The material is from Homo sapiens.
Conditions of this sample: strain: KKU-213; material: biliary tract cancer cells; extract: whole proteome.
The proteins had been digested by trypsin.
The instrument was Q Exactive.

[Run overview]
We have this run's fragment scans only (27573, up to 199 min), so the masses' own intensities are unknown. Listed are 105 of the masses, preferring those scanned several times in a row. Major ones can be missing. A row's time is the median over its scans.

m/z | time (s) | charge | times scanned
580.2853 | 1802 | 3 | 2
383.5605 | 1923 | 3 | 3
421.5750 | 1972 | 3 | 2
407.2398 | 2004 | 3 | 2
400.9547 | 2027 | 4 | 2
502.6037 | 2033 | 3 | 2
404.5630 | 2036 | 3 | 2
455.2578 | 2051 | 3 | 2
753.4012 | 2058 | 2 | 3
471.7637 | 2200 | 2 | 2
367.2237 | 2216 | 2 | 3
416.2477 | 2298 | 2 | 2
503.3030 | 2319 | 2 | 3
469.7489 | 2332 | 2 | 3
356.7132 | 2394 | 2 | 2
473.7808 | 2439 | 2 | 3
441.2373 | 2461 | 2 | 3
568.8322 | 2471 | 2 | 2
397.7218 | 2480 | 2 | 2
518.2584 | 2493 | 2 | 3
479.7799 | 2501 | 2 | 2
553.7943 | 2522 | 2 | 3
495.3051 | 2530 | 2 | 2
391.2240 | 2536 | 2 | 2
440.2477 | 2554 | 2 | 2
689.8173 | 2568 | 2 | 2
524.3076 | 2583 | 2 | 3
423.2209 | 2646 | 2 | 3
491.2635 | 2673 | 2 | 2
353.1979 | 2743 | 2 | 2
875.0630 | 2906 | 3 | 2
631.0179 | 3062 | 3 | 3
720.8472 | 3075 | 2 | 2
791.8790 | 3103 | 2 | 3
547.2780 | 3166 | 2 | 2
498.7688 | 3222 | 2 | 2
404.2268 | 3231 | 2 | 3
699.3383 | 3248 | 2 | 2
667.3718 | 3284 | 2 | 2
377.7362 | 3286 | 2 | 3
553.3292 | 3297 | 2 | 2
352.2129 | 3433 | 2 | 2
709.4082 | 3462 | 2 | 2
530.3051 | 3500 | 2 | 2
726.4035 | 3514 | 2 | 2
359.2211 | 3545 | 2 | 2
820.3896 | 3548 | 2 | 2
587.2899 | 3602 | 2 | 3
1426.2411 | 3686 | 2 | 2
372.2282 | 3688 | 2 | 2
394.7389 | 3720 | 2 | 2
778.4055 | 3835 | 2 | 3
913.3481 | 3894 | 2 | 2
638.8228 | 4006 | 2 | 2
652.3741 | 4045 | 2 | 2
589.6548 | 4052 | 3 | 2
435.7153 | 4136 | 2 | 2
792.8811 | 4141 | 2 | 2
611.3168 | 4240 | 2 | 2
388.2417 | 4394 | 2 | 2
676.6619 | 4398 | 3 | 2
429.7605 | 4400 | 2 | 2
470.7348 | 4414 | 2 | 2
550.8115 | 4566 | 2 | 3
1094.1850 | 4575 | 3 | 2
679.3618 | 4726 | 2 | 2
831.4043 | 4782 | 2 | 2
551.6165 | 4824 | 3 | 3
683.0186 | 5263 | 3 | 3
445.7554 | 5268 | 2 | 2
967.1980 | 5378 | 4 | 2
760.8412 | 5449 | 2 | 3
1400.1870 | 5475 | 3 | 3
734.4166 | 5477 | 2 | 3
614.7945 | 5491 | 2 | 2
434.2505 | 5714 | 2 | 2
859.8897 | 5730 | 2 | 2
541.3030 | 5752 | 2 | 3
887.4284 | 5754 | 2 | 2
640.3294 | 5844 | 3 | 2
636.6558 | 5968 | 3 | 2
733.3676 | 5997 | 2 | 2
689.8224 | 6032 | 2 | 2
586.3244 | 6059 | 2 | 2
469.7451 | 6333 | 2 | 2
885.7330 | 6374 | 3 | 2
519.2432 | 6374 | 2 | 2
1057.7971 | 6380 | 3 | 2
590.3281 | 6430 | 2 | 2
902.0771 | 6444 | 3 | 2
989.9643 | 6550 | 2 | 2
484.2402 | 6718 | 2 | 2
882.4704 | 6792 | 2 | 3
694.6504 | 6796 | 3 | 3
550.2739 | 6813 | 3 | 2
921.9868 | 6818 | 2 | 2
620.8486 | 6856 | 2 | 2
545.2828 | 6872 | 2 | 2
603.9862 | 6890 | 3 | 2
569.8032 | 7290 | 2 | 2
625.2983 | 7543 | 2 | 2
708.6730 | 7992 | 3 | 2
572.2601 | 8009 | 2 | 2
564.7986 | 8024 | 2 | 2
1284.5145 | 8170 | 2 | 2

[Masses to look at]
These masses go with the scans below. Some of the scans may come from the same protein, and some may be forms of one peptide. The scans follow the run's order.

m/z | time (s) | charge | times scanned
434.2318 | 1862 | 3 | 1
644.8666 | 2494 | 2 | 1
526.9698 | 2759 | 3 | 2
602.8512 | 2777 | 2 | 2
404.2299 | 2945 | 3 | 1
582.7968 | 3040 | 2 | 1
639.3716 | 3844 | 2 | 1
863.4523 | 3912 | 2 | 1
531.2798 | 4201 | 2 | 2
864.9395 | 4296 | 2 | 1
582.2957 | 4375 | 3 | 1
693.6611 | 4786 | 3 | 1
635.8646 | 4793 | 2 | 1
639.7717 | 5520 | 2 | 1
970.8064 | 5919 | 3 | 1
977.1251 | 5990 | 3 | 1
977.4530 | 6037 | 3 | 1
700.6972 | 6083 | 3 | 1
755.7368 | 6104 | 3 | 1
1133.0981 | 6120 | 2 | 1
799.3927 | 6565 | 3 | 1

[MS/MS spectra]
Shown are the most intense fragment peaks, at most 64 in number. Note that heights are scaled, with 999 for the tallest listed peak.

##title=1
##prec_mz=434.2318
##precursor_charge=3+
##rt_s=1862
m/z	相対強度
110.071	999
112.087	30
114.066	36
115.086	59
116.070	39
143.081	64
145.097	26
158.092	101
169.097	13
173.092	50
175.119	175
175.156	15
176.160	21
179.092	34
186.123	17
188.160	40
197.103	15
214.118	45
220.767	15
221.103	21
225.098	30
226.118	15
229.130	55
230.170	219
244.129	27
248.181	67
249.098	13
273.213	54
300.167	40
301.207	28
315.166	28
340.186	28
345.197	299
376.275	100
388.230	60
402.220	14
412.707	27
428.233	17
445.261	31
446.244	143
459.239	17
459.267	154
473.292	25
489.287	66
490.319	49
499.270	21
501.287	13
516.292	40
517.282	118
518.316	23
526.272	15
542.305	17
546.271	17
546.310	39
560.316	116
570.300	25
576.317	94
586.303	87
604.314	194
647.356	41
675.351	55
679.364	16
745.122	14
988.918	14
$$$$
Likeliest peptide: [+229.1629]-N[+0.9840]TASHTAAAAR, secure
From: Solute carrier family 12 member 7 (SLC12A7, Q9Y666)
Assignments: imm. H at 110.071 | b1 at 345.197 | tag ion at 230.170 | b4 at 604.314 | y1 at 175.119 | y5 at 459.267 | b2 at 446.244 | b3 at 517.282 | y6 at 560.316 | y1-NH3 at 158.092 | a4 at 576.317 | b4-H2O at 586.303 | a3 at 489.287 | int AA at 143.081 | y4 at 388.230 | int AA-CO at 115.086 | y2-NH3 at 229.130 | int TA at 173.092 | int AAA at 214.118 | y3-NH3 at 300.167 | int SH at 225.098 | imm. R-NH3 at 112.087 | y7-H2O^2 at 340.186 | int TAAA at 315.166 | int TAA at 244.129 | b6-H2O^2 at 412.707 | int TA-CO at 145.097 | b3-H2O at 499.270 | y6-H2O at 542.305 | y7-H2O at 679.364 | int SH-CO at 197.103 | int TAA-H2O at 226.118

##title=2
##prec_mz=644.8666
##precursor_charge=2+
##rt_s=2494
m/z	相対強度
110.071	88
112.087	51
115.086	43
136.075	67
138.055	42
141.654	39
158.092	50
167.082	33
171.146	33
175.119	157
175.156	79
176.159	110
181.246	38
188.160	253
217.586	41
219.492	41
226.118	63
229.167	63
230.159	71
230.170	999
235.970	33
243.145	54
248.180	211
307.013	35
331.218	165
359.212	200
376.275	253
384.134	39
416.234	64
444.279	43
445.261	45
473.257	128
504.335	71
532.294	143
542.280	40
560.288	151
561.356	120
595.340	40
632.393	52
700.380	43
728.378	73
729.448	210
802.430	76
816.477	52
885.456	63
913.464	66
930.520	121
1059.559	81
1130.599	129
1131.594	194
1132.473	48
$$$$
Likeliest peptide: [+229.1629]-EGGSPAGQK[+229.1629], secure
From: Protein mono-ADP-ribosyltransferase PARP14 (PARP14, Q460N5)
Assignments: tag ion at 230.170 | y1 at 376.275 | y5 at 729.448 | b1 at 359.212 | a1 at 331.218 | b4 at 560.288 | a4 at 532.294 | b3 at 473.257 | y8 at 930.520 | y3 at 561.356 | b6 at 728.378 | y2 at 504.335 | b8 at 913.464 | b2 at 416.234 | int PAG at 226.118 | y6 at 816.477 | y4 at 632.393 | a3 at 445.261 | a6 at 700.380 | b4-H2O at 542.280

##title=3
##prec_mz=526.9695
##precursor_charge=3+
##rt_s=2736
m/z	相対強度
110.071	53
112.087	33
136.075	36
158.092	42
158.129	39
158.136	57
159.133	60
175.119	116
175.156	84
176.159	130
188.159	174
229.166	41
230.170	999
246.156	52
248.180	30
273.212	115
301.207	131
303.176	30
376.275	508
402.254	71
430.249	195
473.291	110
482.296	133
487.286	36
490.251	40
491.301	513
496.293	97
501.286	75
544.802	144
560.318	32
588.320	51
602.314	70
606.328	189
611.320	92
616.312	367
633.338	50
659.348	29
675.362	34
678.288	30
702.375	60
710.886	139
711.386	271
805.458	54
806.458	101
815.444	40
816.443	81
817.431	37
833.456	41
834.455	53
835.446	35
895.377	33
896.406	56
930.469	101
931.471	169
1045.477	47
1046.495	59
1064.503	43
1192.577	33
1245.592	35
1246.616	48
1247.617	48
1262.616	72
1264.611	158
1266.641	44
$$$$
Likeliest peptide: [+229.1629]-AEADK[+229.1629]N[+0.9840]DK[+229.1629], secure
From: Heat shock protein HSP 90-beta (HSP90AB1, P08238) (or a close relative)
Assignments: tag ion at 230.170 | y2 at 491.301 | y1 at 376.275 | b4 at 616.312 | b2 at 430.249 | y3 at 606.328 | b6^2 at 544.802 | y4^2 at 482.296 | b1 at 301.207 | a1 at 273.212 | a3 at 473.291 | b3 at 501.286 | a2 at 402.254 | b7^2 at 602.314 | y2^2 at 246.156 | y3-H2O at 588.320 | b5^2 at 487.286

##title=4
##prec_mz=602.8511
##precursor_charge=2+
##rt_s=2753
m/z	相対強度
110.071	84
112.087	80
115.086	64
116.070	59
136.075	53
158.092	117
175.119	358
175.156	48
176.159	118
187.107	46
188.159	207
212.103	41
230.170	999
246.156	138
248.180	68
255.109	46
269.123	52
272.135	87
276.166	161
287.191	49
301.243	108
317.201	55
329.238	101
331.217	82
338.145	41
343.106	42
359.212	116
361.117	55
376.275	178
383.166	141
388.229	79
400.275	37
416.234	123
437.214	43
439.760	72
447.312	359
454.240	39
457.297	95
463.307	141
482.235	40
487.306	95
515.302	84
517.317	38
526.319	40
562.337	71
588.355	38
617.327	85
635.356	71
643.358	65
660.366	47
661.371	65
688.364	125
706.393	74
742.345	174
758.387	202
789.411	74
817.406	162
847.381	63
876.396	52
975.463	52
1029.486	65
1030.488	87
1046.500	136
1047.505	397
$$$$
Likeliest peptide: [+229.1629]-EGVQN[+0.9840]AK[+229.1629], secure
From: Protein mono-ADP-ribosyltransferase PARP14 (PARP14, Q460N5)
Assignments: tag ion at 230.170 | y2 at 447.312 | b5 at 758.387 | y1 at 376.275 | b2 at 416.234 | b1 at 359.212 | a3 at 487.306 | b3 at 515.302 | a1 at 331.217 | y3 at 562.337 | b4 at 643.358

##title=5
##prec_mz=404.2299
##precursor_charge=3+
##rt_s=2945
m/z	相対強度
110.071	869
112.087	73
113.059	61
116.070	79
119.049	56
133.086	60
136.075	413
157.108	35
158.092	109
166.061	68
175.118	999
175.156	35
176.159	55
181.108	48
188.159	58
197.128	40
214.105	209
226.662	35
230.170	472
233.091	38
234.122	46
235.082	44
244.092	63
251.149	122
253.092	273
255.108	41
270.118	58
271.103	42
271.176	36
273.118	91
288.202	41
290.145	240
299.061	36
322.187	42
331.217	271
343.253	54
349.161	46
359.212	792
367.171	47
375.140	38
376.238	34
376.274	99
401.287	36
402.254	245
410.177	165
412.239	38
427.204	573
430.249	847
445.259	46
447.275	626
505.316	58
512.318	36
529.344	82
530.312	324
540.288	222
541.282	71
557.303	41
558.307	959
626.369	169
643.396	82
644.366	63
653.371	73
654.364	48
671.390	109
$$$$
Likeliest peptide: [+229.1629]-EAQLIHDR, secure
From: Solute carrier family 12 member 7 (SLC12A7, Q9Y666)
Assignments: y1 at 175.118 | b3 at 558.307 | imm. H at 110.071 | b2 at 430.249 | b1 at 359.212 | y3 at 427.204 | tag ion at 230.170 | a3 at 530.312 | int HD at 253.092 | a1 at 331.217 | a2 at 402.254 | y2 at 290.145 | y4 at 540.288 | y3^2 at 214.105 | y3-NH3 at 410.177 | int IH at 251.149 | b4 at 671.390 | y1-NH3 at 158.092 | y2-NH3 at 273.118 | a4 at 643.396 | imm. R-NH3 at 112.087 | y5 at 653.371 | b3-NH3 at 541.282 | b4-NH3 at 654.364 | b2-H2O at 412.239 | y1-H2O at 157.108

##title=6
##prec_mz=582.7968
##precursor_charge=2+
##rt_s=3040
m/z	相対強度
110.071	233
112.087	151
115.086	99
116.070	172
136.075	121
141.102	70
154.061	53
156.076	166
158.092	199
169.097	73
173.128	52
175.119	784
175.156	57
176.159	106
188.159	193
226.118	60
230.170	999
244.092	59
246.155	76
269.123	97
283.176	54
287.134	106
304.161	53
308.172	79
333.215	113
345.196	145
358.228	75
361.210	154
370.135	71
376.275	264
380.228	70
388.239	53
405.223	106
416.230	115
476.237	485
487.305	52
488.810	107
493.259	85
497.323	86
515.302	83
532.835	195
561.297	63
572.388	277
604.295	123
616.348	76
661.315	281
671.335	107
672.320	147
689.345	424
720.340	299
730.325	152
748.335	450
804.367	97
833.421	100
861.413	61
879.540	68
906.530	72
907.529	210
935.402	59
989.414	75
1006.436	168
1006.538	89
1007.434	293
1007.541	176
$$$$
Likeliest peptide: [+229.1629]-MDQGSIER, secure
From: Nipped-B-like protein (NIPBL, Q6KC79)
Assignments: tag ion at 230.170 | y1 at 175.119 | b2 at 476.237 | b4 at 661.315 | y1-NH3 at 158.092 | b1 at 361.210 | imm. R-NH3 at 112.087 | b3 at 604.295 | a1 at 333.215 | y2-NH3 at 287.134 | y5 at 561.297 | y2 at 304.161

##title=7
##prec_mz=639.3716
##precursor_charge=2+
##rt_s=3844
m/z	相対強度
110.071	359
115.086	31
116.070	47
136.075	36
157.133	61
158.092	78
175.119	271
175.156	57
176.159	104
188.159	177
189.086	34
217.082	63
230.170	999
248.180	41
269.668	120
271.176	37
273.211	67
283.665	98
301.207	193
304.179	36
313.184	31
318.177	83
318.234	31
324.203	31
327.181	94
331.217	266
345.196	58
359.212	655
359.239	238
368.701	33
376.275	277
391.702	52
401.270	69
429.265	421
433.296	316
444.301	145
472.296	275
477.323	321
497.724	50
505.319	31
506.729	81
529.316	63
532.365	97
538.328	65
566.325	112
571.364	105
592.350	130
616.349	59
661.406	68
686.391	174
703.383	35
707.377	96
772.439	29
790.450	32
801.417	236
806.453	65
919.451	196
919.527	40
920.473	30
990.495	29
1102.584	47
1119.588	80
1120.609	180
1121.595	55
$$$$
Likeliest peptide: [+229.1629]-EIVDDTK[+229.1629], secure
From: Box C/D snoRNA protein 1 (ZNHIT6, Q9NWK9)
Assignments: tag ion at 230.170 | b1 at 359.212 | y2 at 477.323 | y1 at 376.275 | b2 at 472.296 | a1 at 331.217 | b5 at 801.417 | b4 at 686.391 | a2 at 444.301 | y3 at 592.350 | b3 at 571.364 | y4 at 707.377 | y6 at 919.527

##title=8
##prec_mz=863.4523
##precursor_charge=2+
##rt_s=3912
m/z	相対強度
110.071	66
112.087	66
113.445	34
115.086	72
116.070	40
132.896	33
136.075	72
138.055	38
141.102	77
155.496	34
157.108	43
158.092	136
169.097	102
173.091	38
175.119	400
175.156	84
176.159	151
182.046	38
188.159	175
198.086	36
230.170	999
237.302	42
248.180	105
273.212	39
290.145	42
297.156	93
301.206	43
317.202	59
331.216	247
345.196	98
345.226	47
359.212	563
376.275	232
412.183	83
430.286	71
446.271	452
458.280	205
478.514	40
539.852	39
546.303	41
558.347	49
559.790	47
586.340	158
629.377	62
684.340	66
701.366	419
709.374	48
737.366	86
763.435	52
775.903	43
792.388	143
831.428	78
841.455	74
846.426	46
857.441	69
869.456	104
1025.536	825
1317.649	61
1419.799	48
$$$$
Likeliest peptide: [+229.1629]-EVQDPAPAQDTGLR, secure
From: Large ribosomal subunit protein mL43 (MRPL43, Q8N983)
Assignments: tag ion at 230.170 | y10 at 1025.536 | b1 at 359.212 | y4 at 446.271 | b4 at 701.366 | y1 at 175.119 | a1 at 331.216 | b2 at 458.280 | b3 at 586.340 | y1-NH3 at 158.092 | b6 at 869.456 | int PA at 169.097 | int PAQ at 297.156 | int QDPA at 412.183 | int PA-CO at 141.102 | a6 at 841.455 | a2 at 430.286 | y8 at 857.441 | imm. R-NH3 at 112.087 | a3 at 558.347 | y3 at 345.226 | y1-H2O at 157.108

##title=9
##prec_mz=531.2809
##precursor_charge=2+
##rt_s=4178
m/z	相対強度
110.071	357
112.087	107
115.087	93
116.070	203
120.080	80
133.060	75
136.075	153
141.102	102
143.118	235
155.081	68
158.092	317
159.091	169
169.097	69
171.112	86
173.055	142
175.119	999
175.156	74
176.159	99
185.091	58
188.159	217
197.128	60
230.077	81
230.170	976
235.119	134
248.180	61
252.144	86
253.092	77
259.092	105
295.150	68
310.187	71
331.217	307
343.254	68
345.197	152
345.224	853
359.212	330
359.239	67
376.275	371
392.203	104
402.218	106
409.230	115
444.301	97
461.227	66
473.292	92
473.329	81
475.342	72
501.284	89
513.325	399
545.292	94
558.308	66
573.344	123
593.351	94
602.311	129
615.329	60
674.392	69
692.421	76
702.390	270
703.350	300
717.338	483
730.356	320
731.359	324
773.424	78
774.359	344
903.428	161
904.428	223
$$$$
Likeliest peptide: [+229.1629]-EWGDGIR, secure
From: Solute carrier family 12 member 7 (SLC12A7, Q9Y666) (or a close relative)
Assignments: y1 at 175.119 | tag ion at 230.170 | y3 at 345.224 | b4 at 717.338 | b5 at 774.359 | b1 at 359.212 | y1-NH3 at 158.092 | a1 at 331.217 | y6 at 703.350 | imm. W at 159.091 | b3 at 602.311 | imm. R-NH3 at 112.087 | b2 at 545.292 | int GDG at 230.077

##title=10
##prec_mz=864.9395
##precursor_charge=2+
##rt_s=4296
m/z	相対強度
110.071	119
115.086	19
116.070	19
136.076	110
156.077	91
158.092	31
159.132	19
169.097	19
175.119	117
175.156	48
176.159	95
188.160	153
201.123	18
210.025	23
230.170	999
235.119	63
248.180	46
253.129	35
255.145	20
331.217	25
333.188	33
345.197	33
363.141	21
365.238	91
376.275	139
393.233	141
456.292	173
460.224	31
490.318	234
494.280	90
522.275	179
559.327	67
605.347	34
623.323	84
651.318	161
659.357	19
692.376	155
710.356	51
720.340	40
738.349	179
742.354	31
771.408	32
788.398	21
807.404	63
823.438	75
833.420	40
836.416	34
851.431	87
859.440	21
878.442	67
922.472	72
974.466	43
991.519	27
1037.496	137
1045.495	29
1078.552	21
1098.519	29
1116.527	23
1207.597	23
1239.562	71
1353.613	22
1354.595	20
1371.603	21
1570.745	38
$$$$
Likeliest peptide: [+229.1629]-YEESLADSDNK[+229.1629], secure
From: Nipped-B-like protein (NIPBL, Q6KC79)
Assignments: tag ion at 230.170 | y2 at 490.318 | b2 at 522.275 | b4 at 738.349 | b3 at 651.318 | y4 at 692.376 | b1 at 393.233 | y1 at 376.275 | b7 at 1037.496 | imm. Y at 136.076 | a1 at 365.238 | a2 at 494.280 | b5 at 851.431 | a3 at 623.323 | a5 at 823.438 | b6 at 922.472 | b9 at 1239.562 | y6 at 878.442 | y5 at 807.404 | a4 at 710.356 | b5-H2O at 833.420 | b4-H2O at 720.340 | y3 at 605.347 | y7 at 991.519 | y9 at 1207.597 | y8 at 1078.552 | int SL at 201.123

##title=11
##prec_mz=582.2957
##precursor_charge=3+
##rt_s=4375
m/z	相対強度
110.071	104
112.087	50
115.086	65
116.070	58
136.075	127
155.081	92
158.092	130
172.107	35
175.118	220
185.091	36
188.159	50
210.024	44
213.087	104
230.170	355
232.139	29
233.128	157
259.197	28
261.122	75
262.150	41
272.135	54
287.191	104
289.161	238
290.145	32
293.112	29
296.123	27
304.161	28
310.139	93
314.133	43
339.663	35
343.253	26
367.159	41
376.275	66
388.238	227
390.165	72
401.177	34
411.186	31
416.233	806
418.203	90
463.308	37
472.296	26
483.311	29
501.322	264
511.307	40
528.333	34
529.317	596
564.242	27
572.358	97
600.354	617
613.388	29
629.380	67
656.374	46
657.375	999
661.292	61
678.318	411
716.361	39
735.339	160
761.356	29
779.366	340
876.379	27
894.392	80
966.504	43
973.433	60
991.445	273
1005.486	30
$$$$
Likeliest peptide: [+229.1629]-GEIAGPPDTPYEGGR, secure
From: Ubiquitin-conjugating enzyme E2 K (UBE2K, P61086)
Assignments: b5 at 657.375 | b2 at 416.233 | b4 at 600.354 | b3 at 529.317 | y6 at 678.318 | tag ion at 230.170 | y7 at 779.366 | y9 at 991.445 | a3 at 501.322 | y3 at 289.161 | a2 at 388.238 | y1 at 175.118 | int PY-CO at 233.128 | y1-NH3 at 158.092 | imm. Y at 136.075 | int PD at 213.087 | b1 at 287.191 | a4 at 572.358 | int PPD at 310.139 | int GP at 155.081 | y4 at 418.203 | y8 at 894.392 | int PY at 261.122 | int PYE at 390.165 | a5 at 629.380 | y6-NH3 at 661.292 | y9-H2O at 973.433 | y3-NH3 at 272.135 | imm. R-NH3 at 112.087 | b8 at 966.504 | int PDT at 314.133 | int GPPD at 367.159 | b3-H2O at 511.307 | int PD-CO at 185.091 | y6^2 at 339.663 | y4-NH3 at 401.177 | int PPDT at 411.186 | y2 at 232.139 | int YE at 293.112 | y7-H2O at 761.356 | a1 at 259.197 | y5-NH3 at 564.242 | y8-H2O at 876.379 | int PDT-H2O at 296.123

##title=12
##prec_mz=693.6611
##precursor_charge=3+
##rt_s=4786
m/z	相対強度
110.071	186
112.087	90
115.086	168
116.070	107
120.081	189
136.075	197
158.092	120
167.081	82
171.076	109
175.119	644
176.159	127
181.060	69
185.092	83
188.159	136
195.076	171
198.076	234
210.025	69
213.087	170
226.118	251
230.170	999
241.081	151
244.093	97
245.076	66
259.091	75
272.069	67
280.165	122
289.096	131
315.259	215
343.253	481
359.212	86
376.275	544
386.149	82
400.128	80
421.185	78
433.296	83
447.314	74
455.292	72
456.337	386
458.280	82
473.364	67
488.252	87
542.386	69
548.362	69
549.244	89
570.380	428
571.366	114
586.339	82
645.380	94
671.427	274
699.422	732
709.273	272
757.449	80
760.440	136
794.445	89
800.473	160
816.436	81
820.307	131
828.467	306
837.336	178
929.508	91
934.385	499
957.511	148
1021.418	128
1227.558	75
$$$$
Likeliest peptide: [+229.1629]-ILNEEETSPQC[+57.0215]QMDR, secure
From: NCK-interacting protein with SH3 domain (NCKIPSD, Q9NZQ3)
Assignments: tag ion at 230.170 | b4 at 699.422 | y1 at 175.119 | y7 at 934.385 | b1 at 343.253 | b3 at 570.380 | b2 at 456.337 | b5 at 828.467 | a4 at 671.427 | y5 at 709.273 | int PQ at 226.118 | a1 at 315.259 | y6 at 837.336 | a5 at 800.473 | int EE-H2O at 241.081 | b6 at 957.511 | int QC[+57.0215] at 289.096 | y6-NH3 at 820.307 | y8 at 1021.418 | y1-NH3 at 158.092 | int NE at 244.093 | a6 at 929.508 | imm. R-NH3 at 112.087 | y4 at 549.244 | int SP at 185.092 | int SP-H2O at 167.081 | int PQC[+57.0215] at 386.149 | y3 at 421.185 | int EE at 259.091 | a3 at 542.386

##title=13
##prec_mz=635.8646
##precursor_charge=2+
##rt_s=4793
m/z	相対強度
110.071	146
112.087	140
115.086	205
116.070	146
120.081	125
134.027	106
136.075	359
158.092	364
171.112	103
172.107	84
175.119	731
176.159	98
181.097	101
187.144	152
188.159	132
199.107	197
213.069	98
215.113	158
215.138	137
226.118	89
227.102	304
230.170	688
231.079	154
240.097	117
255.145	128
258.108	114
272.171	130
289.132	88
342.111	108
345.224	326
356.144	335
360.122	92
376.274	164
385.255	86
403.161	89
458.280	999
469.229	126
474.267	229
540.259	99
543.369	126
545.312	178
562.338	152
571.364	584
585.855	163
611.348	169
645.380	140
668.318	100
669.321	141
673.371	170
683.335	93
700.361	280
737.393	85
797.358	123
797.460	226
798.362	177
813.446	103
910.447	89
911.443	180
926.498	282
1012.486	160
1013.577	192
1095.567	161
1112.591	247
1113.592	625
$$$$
Likeliest peptide: [+229.1629]-VELPEEVAR, outside chance; else [+229.1629]-VEPLEEVAR, outside chance
Assignments under the best match: b2 at 458.280 | y1 at 175.119 | tag ion at 230.170 | b3 at 571.364 | y1-NH3 at 158.092 | int PEE at 356.144 | y3 at 345.224 | b6 at 926.498 | y6 at 700.361 | y4 at 474.267 | b5 at 797.460 | imm. R-NH3 at 112.087 | int ELPE at 469.229 | a3 at 543.369 | y7 at 813.446 | y6-NH3 at 683.335

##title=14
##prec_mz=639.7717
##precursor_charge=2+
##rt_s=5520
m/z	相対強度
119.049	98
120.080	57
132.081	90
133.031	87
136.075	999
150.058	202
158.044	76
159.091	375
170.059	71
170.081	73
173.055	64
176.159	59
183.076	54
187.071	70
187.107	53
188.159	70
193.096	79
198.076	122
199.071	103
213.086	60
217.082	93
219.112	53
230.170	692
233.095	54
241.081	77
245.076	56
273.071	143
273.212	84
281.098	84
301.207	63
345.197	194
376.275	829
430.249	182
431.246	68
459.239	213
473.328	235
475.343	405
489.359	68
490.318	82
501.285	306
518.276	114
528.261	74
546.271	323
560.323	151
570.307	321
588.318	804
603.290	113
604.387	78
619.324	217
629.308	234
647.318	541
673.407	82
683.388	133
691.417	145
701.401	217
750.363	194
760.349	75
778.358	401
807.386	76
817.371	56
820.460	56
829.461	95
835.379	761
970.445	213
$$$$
Likeliest peptide: [+229.1629]-DNSTMGYMM, secure
From: Heat shock protein HSP 90-beta (HSP90AB1, P08238) (or a close relative)
Assignments: imm. Y at 136.075 | b6 at 835.379 | tag ion at 230.170 | b4 at 647.318 | b5 at 778.358 | b3 at 546.271 | b4-H2O at 629.308 | a4 at 619.324 | b2 at 459.239 | y1 at 150.058 | a5 at 750.363 | b1 at 345.197 | a3 at 518.276 | y2 at 281.098 | a6 at 807.386 | b5-H2O at 760.349 | b3-H2O at 528.261 | a2 at 431.246 | b6-H2O at 817.371

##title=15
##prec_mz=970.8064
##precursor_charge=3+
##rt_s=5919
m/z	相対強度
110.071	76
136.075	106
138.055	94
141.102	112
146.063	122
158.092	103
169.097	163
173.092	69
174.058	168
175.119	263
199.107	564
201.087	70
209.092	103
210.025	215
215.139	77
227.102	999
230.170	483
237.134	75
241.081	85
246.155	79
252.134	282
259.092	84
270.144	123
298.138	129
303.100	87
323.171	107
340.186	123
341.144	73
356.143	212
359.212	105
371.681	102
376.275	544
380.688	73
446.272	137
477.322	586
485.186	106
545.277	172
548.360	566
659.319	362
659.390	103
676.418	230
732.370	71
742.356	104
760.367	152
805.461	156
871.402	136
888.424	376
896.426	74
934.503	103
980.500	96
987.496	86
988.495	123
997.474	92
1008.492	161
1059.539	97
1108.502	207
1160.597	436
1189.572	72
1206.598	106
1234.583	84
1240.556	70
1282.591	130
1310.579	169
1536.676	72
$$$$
Likeliest peptide: [+42.0106]-MEPATAPRPDMAPELTPEEEQATK[+229.1629], secure
From: Tyrosine-protein phosphatase non-receptor type 9 (PTPN9, P43378)
Assignments: y2 at 477.322 | y3 at 548.360 | y1 at 376.275 | tag ion at 230.170 | y8 at 1160.597 | int PAT-H2O at 252.134 | y4 at 676.418 | int PEE at 356.143 | b10 at 1108.502 | b12 at 1310.579 | b1 at 174.058 | y5 at 805.461 | a12 at 1282.591 | int EPA at 298.138 | int PEL at 340.186 | int PAT at 270.144 | a1 at 146.063 | int PEEE at 485.186 | y4-NH3 at 659.390 | y6 at 934.503 | b2 at 303.100 | b8 at 896.426 | b14 at 1536.676

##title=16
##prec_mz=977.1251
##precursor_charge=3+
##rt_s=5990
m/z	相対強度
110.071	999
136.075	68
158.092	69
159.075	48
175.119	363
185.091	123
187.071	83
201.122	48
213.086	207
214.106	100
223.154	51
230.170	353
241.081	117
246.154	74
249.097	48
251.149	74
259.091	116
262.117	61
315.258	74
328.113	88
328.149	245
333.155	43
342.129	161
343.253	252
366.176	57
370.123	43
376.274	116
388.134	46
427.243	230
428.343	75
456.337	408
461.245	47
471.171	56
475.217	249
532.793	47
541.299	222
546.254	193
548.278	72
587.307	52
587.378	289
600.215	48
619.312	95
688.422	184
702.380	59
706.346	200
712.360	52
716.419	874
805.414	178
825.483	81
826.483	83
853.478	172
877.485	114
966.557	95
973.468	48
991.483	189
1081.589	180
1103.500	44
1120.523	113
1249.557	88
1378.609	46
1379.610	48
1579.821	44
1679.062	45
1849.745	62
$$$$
Likeliest peptide: [+229.1629]-LLMEHLDPDEEEEEGEVSASTNAR, secure
From: Nipped-B-like protein (NIPBL, Q6KC79)
Assignments: imm. H at 110.071 | b4 at 716.419 | b2 at 456.337 | y1 at 175.119 | tag ion at 230.170 | b3 at 587.378 | b1 at 343.253 | b5^2 at 427.243 | b7^2 at 541.299 | int DP at 213.086 | y7 at 706.346 | y10 at 991.483 | a4 at 688.422 | b7 at 1081.589 | y8 at 805.414 | b5 at 853.478 | int PDE at 342.129 | int DP-CO at 185.091 | int EE-H2O at 241.081 | int EE at 259.091 | y11 at 1120.523 | b6 at 966.557 | y6 at 619.312 | y12 at 1249.557 | int DPD at 328.113 | int EG at 187.071 | a5 isotope at 826.483 | a5 at 825.483 | a2 at 428.343 | a1 at 315.258 | y2 at 246.154 | int HL at 251.149 | y5 at 548.278 | y1-NH3 at 158.092 | int HLD at 366.176 | int PDEE at 471.171 | int HL-CO at 223.154 | int PDEEE at 600.215 | y13 isotope at 1379.610 | y10-H2O at 973.468 | int SA at 159.075 | y4 at 461.245 | y13 at 1378.609 | int EEE at 388.134 | y11-NH3 at 1103.500 | int EEE-H2O at 370.123

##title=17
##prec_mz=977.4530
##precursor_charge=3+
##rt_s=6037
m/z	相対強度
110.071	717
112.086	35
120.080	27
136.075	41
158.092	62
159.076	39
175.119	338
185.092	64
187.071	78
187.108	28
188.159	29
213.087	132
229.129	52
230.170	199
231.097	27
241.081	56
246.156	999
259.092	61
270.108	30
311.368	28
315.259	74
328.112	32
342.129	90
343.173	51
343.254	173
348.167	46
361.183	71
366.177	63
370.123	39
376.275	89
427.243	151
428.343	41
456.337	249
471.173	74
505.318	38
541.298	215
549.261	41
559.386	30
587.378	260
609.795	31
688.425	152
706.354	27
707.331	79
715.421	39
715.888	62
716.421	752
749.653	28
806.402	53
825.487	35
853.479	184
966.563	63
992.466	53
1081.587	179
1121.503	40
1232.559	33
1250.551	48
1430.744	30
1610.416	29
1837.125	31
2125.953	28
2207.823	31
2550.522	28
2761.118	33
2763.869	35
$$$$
Compared with scan 16, the neutral mass is about 0.98 Da heavier. Recurring here: that scan's b4, b5, b5^2, b6, b7, b7^2, y1 and y2. Shifted by that mass: scan 16's y5 to 549.261, y7 to 707.331, y8 to 806.402, y10 to 992.466, y11 to 1121.503.
Likeliest peptide: [+229.1629]-LLMEHLDPDEEEEEGEVSASTN[+0.9840]AR, secure
From: Nipped-B-like protein (NIPBL, Q6KC79)
Assignments: y2 at 246.156 | b4 at 716.421 | imm. H at 110.071 | y1 at 175.119 | b3 at 587.378 | b2 at 456.337 | b7^2 at 541.298 | tag ion at 230.170 | b5 at 853.479 | b7 at 1081.587 | b1 at 343.254 | a4 at 688.425 | b5^2 at 427.243 | int DP at 213.087 | int PDE at 342.129 | y7 at 707.331 | int EG at 187.071 | a1 at 315.259 | int PDEE at 471.173 | y3 at 361.183 | int DP-CO at 185.092 | int HLD at 366.177 | b6 at 966.563 | y1-NH3 at 158.092 | int EE at 259.092 | int EE-H2O at 241.081 | y8 at 806.402 | y10 at 992.466 | y2-NH3 at 229.129 | y3-H2O at 343.173 | y12 at 1250.551 | a2 at 428.343 | y5 at 549.261 | y11 at 1121.503 | int SA at 159.076 | imm. R-NH3 at 112.086 | a5 at 825.487 | int DPD at 328.112 | a3 at 559.386 | int VS at 187.108 | int EE-CO at 231.097

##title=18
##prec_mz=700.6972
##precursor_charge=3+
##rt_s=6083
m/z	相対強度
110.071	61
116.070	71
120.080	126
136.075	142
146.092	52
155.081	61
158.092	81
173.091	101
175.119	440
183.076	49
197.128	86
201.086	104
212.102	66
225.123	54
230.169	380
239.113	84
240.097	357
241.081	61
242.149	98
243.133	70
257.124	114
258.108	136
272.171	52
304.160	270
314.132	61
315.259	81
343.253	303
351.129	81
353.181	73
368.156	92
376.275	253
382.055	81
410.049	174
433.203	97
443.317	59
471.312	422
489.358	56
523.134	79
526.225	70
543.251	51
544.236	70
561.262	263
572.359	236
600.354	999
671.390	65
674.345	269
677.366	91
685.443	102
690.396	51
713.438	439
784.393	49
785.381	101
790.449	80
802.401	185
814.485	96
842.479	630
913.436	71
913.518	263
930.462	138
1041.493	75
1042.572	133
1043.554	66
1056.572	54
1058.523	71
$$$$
Likeliest peptide: [+229.1629]-LQELEAEQQQIQEER, secure
From: A-kinase anchor protein 9 (AKAP9, Q99996)
Assignments: b3 at 600.354 | b5 at 842.479 | y1 at 175.119 | b4 at 713.438 | b2 at 471.312 | tag ion at 230.169 | int QE-H2O at 240.097 | b1 at 343.253 | y2 at 304.160 | y5 at 674.345 | y4 at 561.262 | b6 at 913.518 | a3 at 572.359 | y6 at 802.401 | y7 at 930.462 | int QE at 258.108 | int QQ at 257.124 | int EA at 201.086 | a4 at 685.443 | y6-NH3 at 785.381 | int EA-CO at 173.091 | int QI at 242.149 | y3 at 433.203 | a5 at 814.485 | a1 at 315.259 | y1-NH3 at 158.092 | y8-NH3 at 1041.493 | y7-NH3 at 913.436 | y8 at 1058.523 | int EL at 243.133 | y4-NH3 at 544.236 | a2 at 443.317 | int EL-H2O at 225.123 | y4-H2O at 543.251 | int EA-H2O at 183.076 | y6-H2O at 784.393

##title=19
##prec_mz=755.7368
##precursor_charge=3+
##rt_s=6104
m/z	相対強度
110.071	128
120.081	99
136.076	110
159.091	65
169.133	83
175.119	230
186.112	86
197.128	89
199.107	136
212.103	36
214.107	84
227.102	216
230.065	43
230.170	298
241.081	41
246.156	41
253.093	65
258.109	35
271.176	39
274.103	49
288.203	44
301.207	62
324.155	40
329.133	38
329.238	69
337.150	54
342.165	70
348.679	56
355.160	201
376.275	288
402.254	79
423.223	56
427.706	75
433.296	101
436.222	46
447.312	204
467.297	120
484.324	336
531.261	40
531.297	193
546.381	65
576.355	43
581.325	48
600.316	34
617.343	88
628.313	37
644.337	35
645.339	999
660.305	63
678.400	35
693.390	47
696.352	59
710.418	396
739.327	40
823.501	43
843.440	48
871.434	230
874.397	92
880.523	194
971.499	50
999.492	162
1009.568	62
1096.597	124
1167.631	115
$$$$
Likeliest peptide: [+229.1629]-ATENPEQVASEGLPEPVLR, secure
From: Large ribosomal subunit protein uL4m (MRPL4, Q9BYD3)
Assignments: b4 at 645.339 | y6 at 710.418 | y4 at 484.324 | tag ion at 230.170 | b6 at 871.434 | y1 at 175.119 | int PE at 227.102 | int PEQ at 355.160 | y8 at 880.523 | b3 at 531.297 | b7 at 999.492 | int PE-CO at 199.107 | y10 at 1096.597 | y4-NH3 at 467.297 | y11 at 1167.631 | int PV at 197.128 | a4 at 617.343 | int PV-CO at 169.133 | b2 at 402.254 | b1 at 301.207 | y9 at 1009.568 | int PEPV at 423.223 | int PEQ-H2O at 337.150 | a7 at 971.499 | int SEG at 274.103 | a6 at 843.440 | y6-NH3 at 693.390 | y2 at 288.203 | y7 at 823.501 | int PEP at 324.155 | y2-NH3 at 271.176 | b4-NH3 at 628.313 | int NP at 212.103 | int EQ at 258.109

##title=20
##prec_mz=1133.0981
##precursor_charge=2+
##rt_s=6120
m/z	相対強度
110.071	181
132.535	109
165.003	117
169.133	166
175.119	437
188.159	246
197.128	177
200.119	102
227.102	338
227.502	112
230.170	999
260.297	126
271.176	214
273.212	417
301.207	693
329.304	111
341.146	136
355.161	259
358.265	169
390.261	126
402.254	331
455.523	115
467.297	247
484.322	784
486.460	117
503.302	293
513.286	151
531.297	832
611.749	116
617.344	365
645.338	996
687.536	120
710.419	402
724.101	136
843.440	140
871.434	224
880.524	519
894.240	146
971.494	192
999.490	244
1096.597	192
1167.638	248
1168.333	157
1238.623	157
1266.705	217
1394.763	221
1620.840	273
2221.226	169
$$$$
Same neutral mass as scan 19, at another charge and at about the same time. The peaks in common include that scan's b6, b7, y1, y4, y6, y8, y10 and y11.
Likeliest peptide: [+229.1629]-ATENPEQVASEGLPEPVLR, secure
From: Large ribosomal subunit protein uL4m (MRPL4, Q9BYD3)
Assignments: tag ion at 230.170 | b4 at 645.338 | b3 at 531.297 | y4 at 484.322 | b1 at 301.207 | y8 at 880.524 | y1 at 175.119 | a1 at 273.212 | y6 at 710.419 | a4 at 617.344 | int PE at 227.102 | b2 at 402.254 | a3 at 503.302 | y15 at 1620.840 | int PEQ at 355.161 | y11 at 1167.638 | y4-NH3 at 467.297 | b7 at 999.490 | b6 at 871.434 | y13 at 1394.763 | y12 at 1266.705 | y2-NH3 at 271.176 | a7 at 971.494 | y10 at 1096.597 | int PV at 197.128 | int PV-CO at 169.133 | b10-H2O at 1238.623 | b3-H2O at 513.286 | a6 at 843.440 | int ENP at 341.146

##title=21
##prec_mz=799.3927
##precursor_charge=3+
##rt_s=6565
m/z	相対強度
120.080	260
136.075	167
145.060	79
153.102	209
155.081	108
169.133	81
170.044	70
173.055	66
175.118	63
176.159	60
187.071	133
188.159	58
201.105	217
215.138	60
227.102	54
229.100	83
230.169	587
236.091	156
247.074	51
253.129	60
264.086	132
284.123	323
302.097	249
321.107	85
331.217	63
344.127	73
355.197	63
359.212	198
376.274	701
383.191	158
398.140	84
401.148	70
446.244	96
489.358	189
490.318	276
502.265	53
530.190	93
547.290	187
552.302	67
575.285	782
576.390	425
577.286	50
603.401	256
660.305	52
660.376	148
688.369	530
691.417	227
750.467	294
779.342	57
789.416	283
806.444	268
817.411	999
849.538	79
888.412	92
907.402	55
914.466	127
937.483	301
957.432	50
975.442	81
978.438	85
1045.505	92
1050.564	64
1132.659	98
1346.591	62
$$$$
Likeliest peptide: [+229.1629]-ESELEPMN[+0.9840]GEIMDDSLK[+229.1629], probable
From: Soluble lamin-associated protein of 75 kDa (FAM169A, Q9Y6X4)
Assignments: b5 at 817.411 | b3 at 575.285 | y1 at 376.274 | tag ion at 230.169 | b4 at 688.369 | y3 at 576.390 | y6 at 937.483 | y5-NH3 at 789.416 | y5 at 806.444 | int N[+0.9840]GE at 302.097 | y4 at 691.417 | int PM-CO at 201.105 | b1 at 359.212 | y2 at 489.358 | a3 at 547.290 | a4 at 660.376 | int GE at 187.071 | b6 at 914.466 | b2 at 446.244 | int PMN[+0.9840]GE at 530.190 | b7 at 1045.505 | int PM at 229.100 | int N[+0.9840]G-CO at 145.060 | int PMN[+0.9840] at 344.127 | int PMN[+0.9840]G at 401.148 | int N[+0.9840]G at 173.055 | y7 at 1050.564 | a1 at 331.217 | b10 at 1346.591 | int EP at 227.102 | int MN[+0.9840] at 247.074

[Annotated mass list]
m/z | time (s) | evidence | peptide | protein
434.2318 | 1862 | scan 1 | [+229.1629]-N[+0.9840]TASHTAAAAR | SLC12A7
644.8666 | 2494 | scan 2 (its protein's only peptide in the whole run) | [+229.1629]-EGGSPAGQK[+229.1629] | PARP14 (rests on one peptide)
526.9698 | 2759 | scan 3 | [+229.1629]-AEADK[+229.1629]N[+0.9840]DK[+229.1629] | HSP90AB1 (or a close relative)
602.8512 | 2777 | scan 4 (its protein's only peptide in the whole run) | [+229.1629]-EGVQN[+0.9840]AK[+229.1629] | PARP14 (rests on one peptide)
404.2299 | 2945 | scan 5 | [+229.1629]-EAQLIHDR | SLC12A7
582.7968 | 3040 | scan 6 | [+229.1629]-MDQGSIER | NIPBL
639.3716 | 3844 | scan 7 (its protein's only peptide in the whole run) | [+229.1629]-EIVDDTK[+229.1629] | ZNHIT6 (rests on one peptide)
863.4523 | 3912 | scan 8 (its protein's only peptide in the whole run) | [+229.1629]-EVQDPAPAQDTGLR | MRPL43 (rests on one peptide)
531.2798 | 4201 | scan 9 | [+229.1629]-EWGDGIR | SLC12A7 (or a close relative)
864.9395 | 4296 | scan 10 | [+229.1629]-YEESLADSDNK[+229.1629] | NIPBL
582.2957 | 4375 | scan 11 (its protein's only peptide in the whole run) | [+229.1629]-GEIAGPPDTPYEGGR | UBE2K (rests on one peptide)
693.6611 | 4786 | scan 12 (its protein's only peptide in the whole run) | [+229.1629]-ILNEEETSPQC[+57.0215]QMDR | NCKIPSD (rests on one peptide)
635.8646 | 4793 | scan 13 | [+229.1629]-VELPEEVAR (only a guess) | -
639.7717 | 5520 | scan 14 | [+229.1629]-DNSTMGYMM | HSP90AB1 (or a close relative)
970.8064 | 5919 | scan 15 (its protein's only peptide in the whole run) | [+42.0106]-MEPATAPRPDMAPELTPEEEQATK[+229.1629] | PTPN9 (rests on one peptide)
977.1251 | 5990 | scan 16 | [+229.1629]-LLMEHLDPDEEEEEGEVSASTNAR | NIPBL
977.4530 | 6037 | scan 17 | [+229.1629]-LLMEHLDPDEEEEEGEVSASTN[+0.9840]AR | NIPBL
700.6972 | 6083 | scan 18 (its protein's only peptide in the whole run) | [+229.1629]-LQELEAEQQQIQEER | AKAP9 (rests on one peptide)
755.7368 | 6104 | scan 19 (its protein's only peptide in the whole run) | [+229.1629]-ATENPEQVASEGLPEPVLR | MRPL4 (rests on one peptide)
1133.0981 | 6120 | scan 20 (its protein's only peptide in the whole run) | [+229.1629]-ATENPEQVASEGLPEPVLR | MRPL4 (rests on one peptide)
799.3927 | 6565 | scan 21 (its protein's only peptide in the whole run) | [+229.1629]-ESELEPMN[+0.9840]GEIMDDSLK[+229.1629] | FAM169A (rests on one peptide)

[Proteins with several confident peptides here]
- Scans 1, 5 and 9: 3 peptides of Solute carrier family 12 member 7 (SLC12A7, Q9Y666). These scans cover residues 660-666 and 949-967 of its 1083 residues. 1 of the peptides could also come from a close relative.
- Scans 2 and 4: 2 peptides of Protein mono-ADP-ribosyltransferase PARP14 (PARP14, Q460N5). These scans cover residues 783-791 and 1021-1027 of its 1801 residues.
- Scans 3 and 14: 2 peptides of Heat shock protein HSP 90-beta (HSP90AB1, P08238). These scans cover residues 613-621 and 642-649 of its 724 residues. Each could also come from a close relative.
- Scans 6, 10, 16 and 17: 3 peptides of Nipped-B-like protein (NIPBL, Q6KC79). These scans cover residues 1629-1636, 1985-1995 and 2623-2646 of its 2804 residues.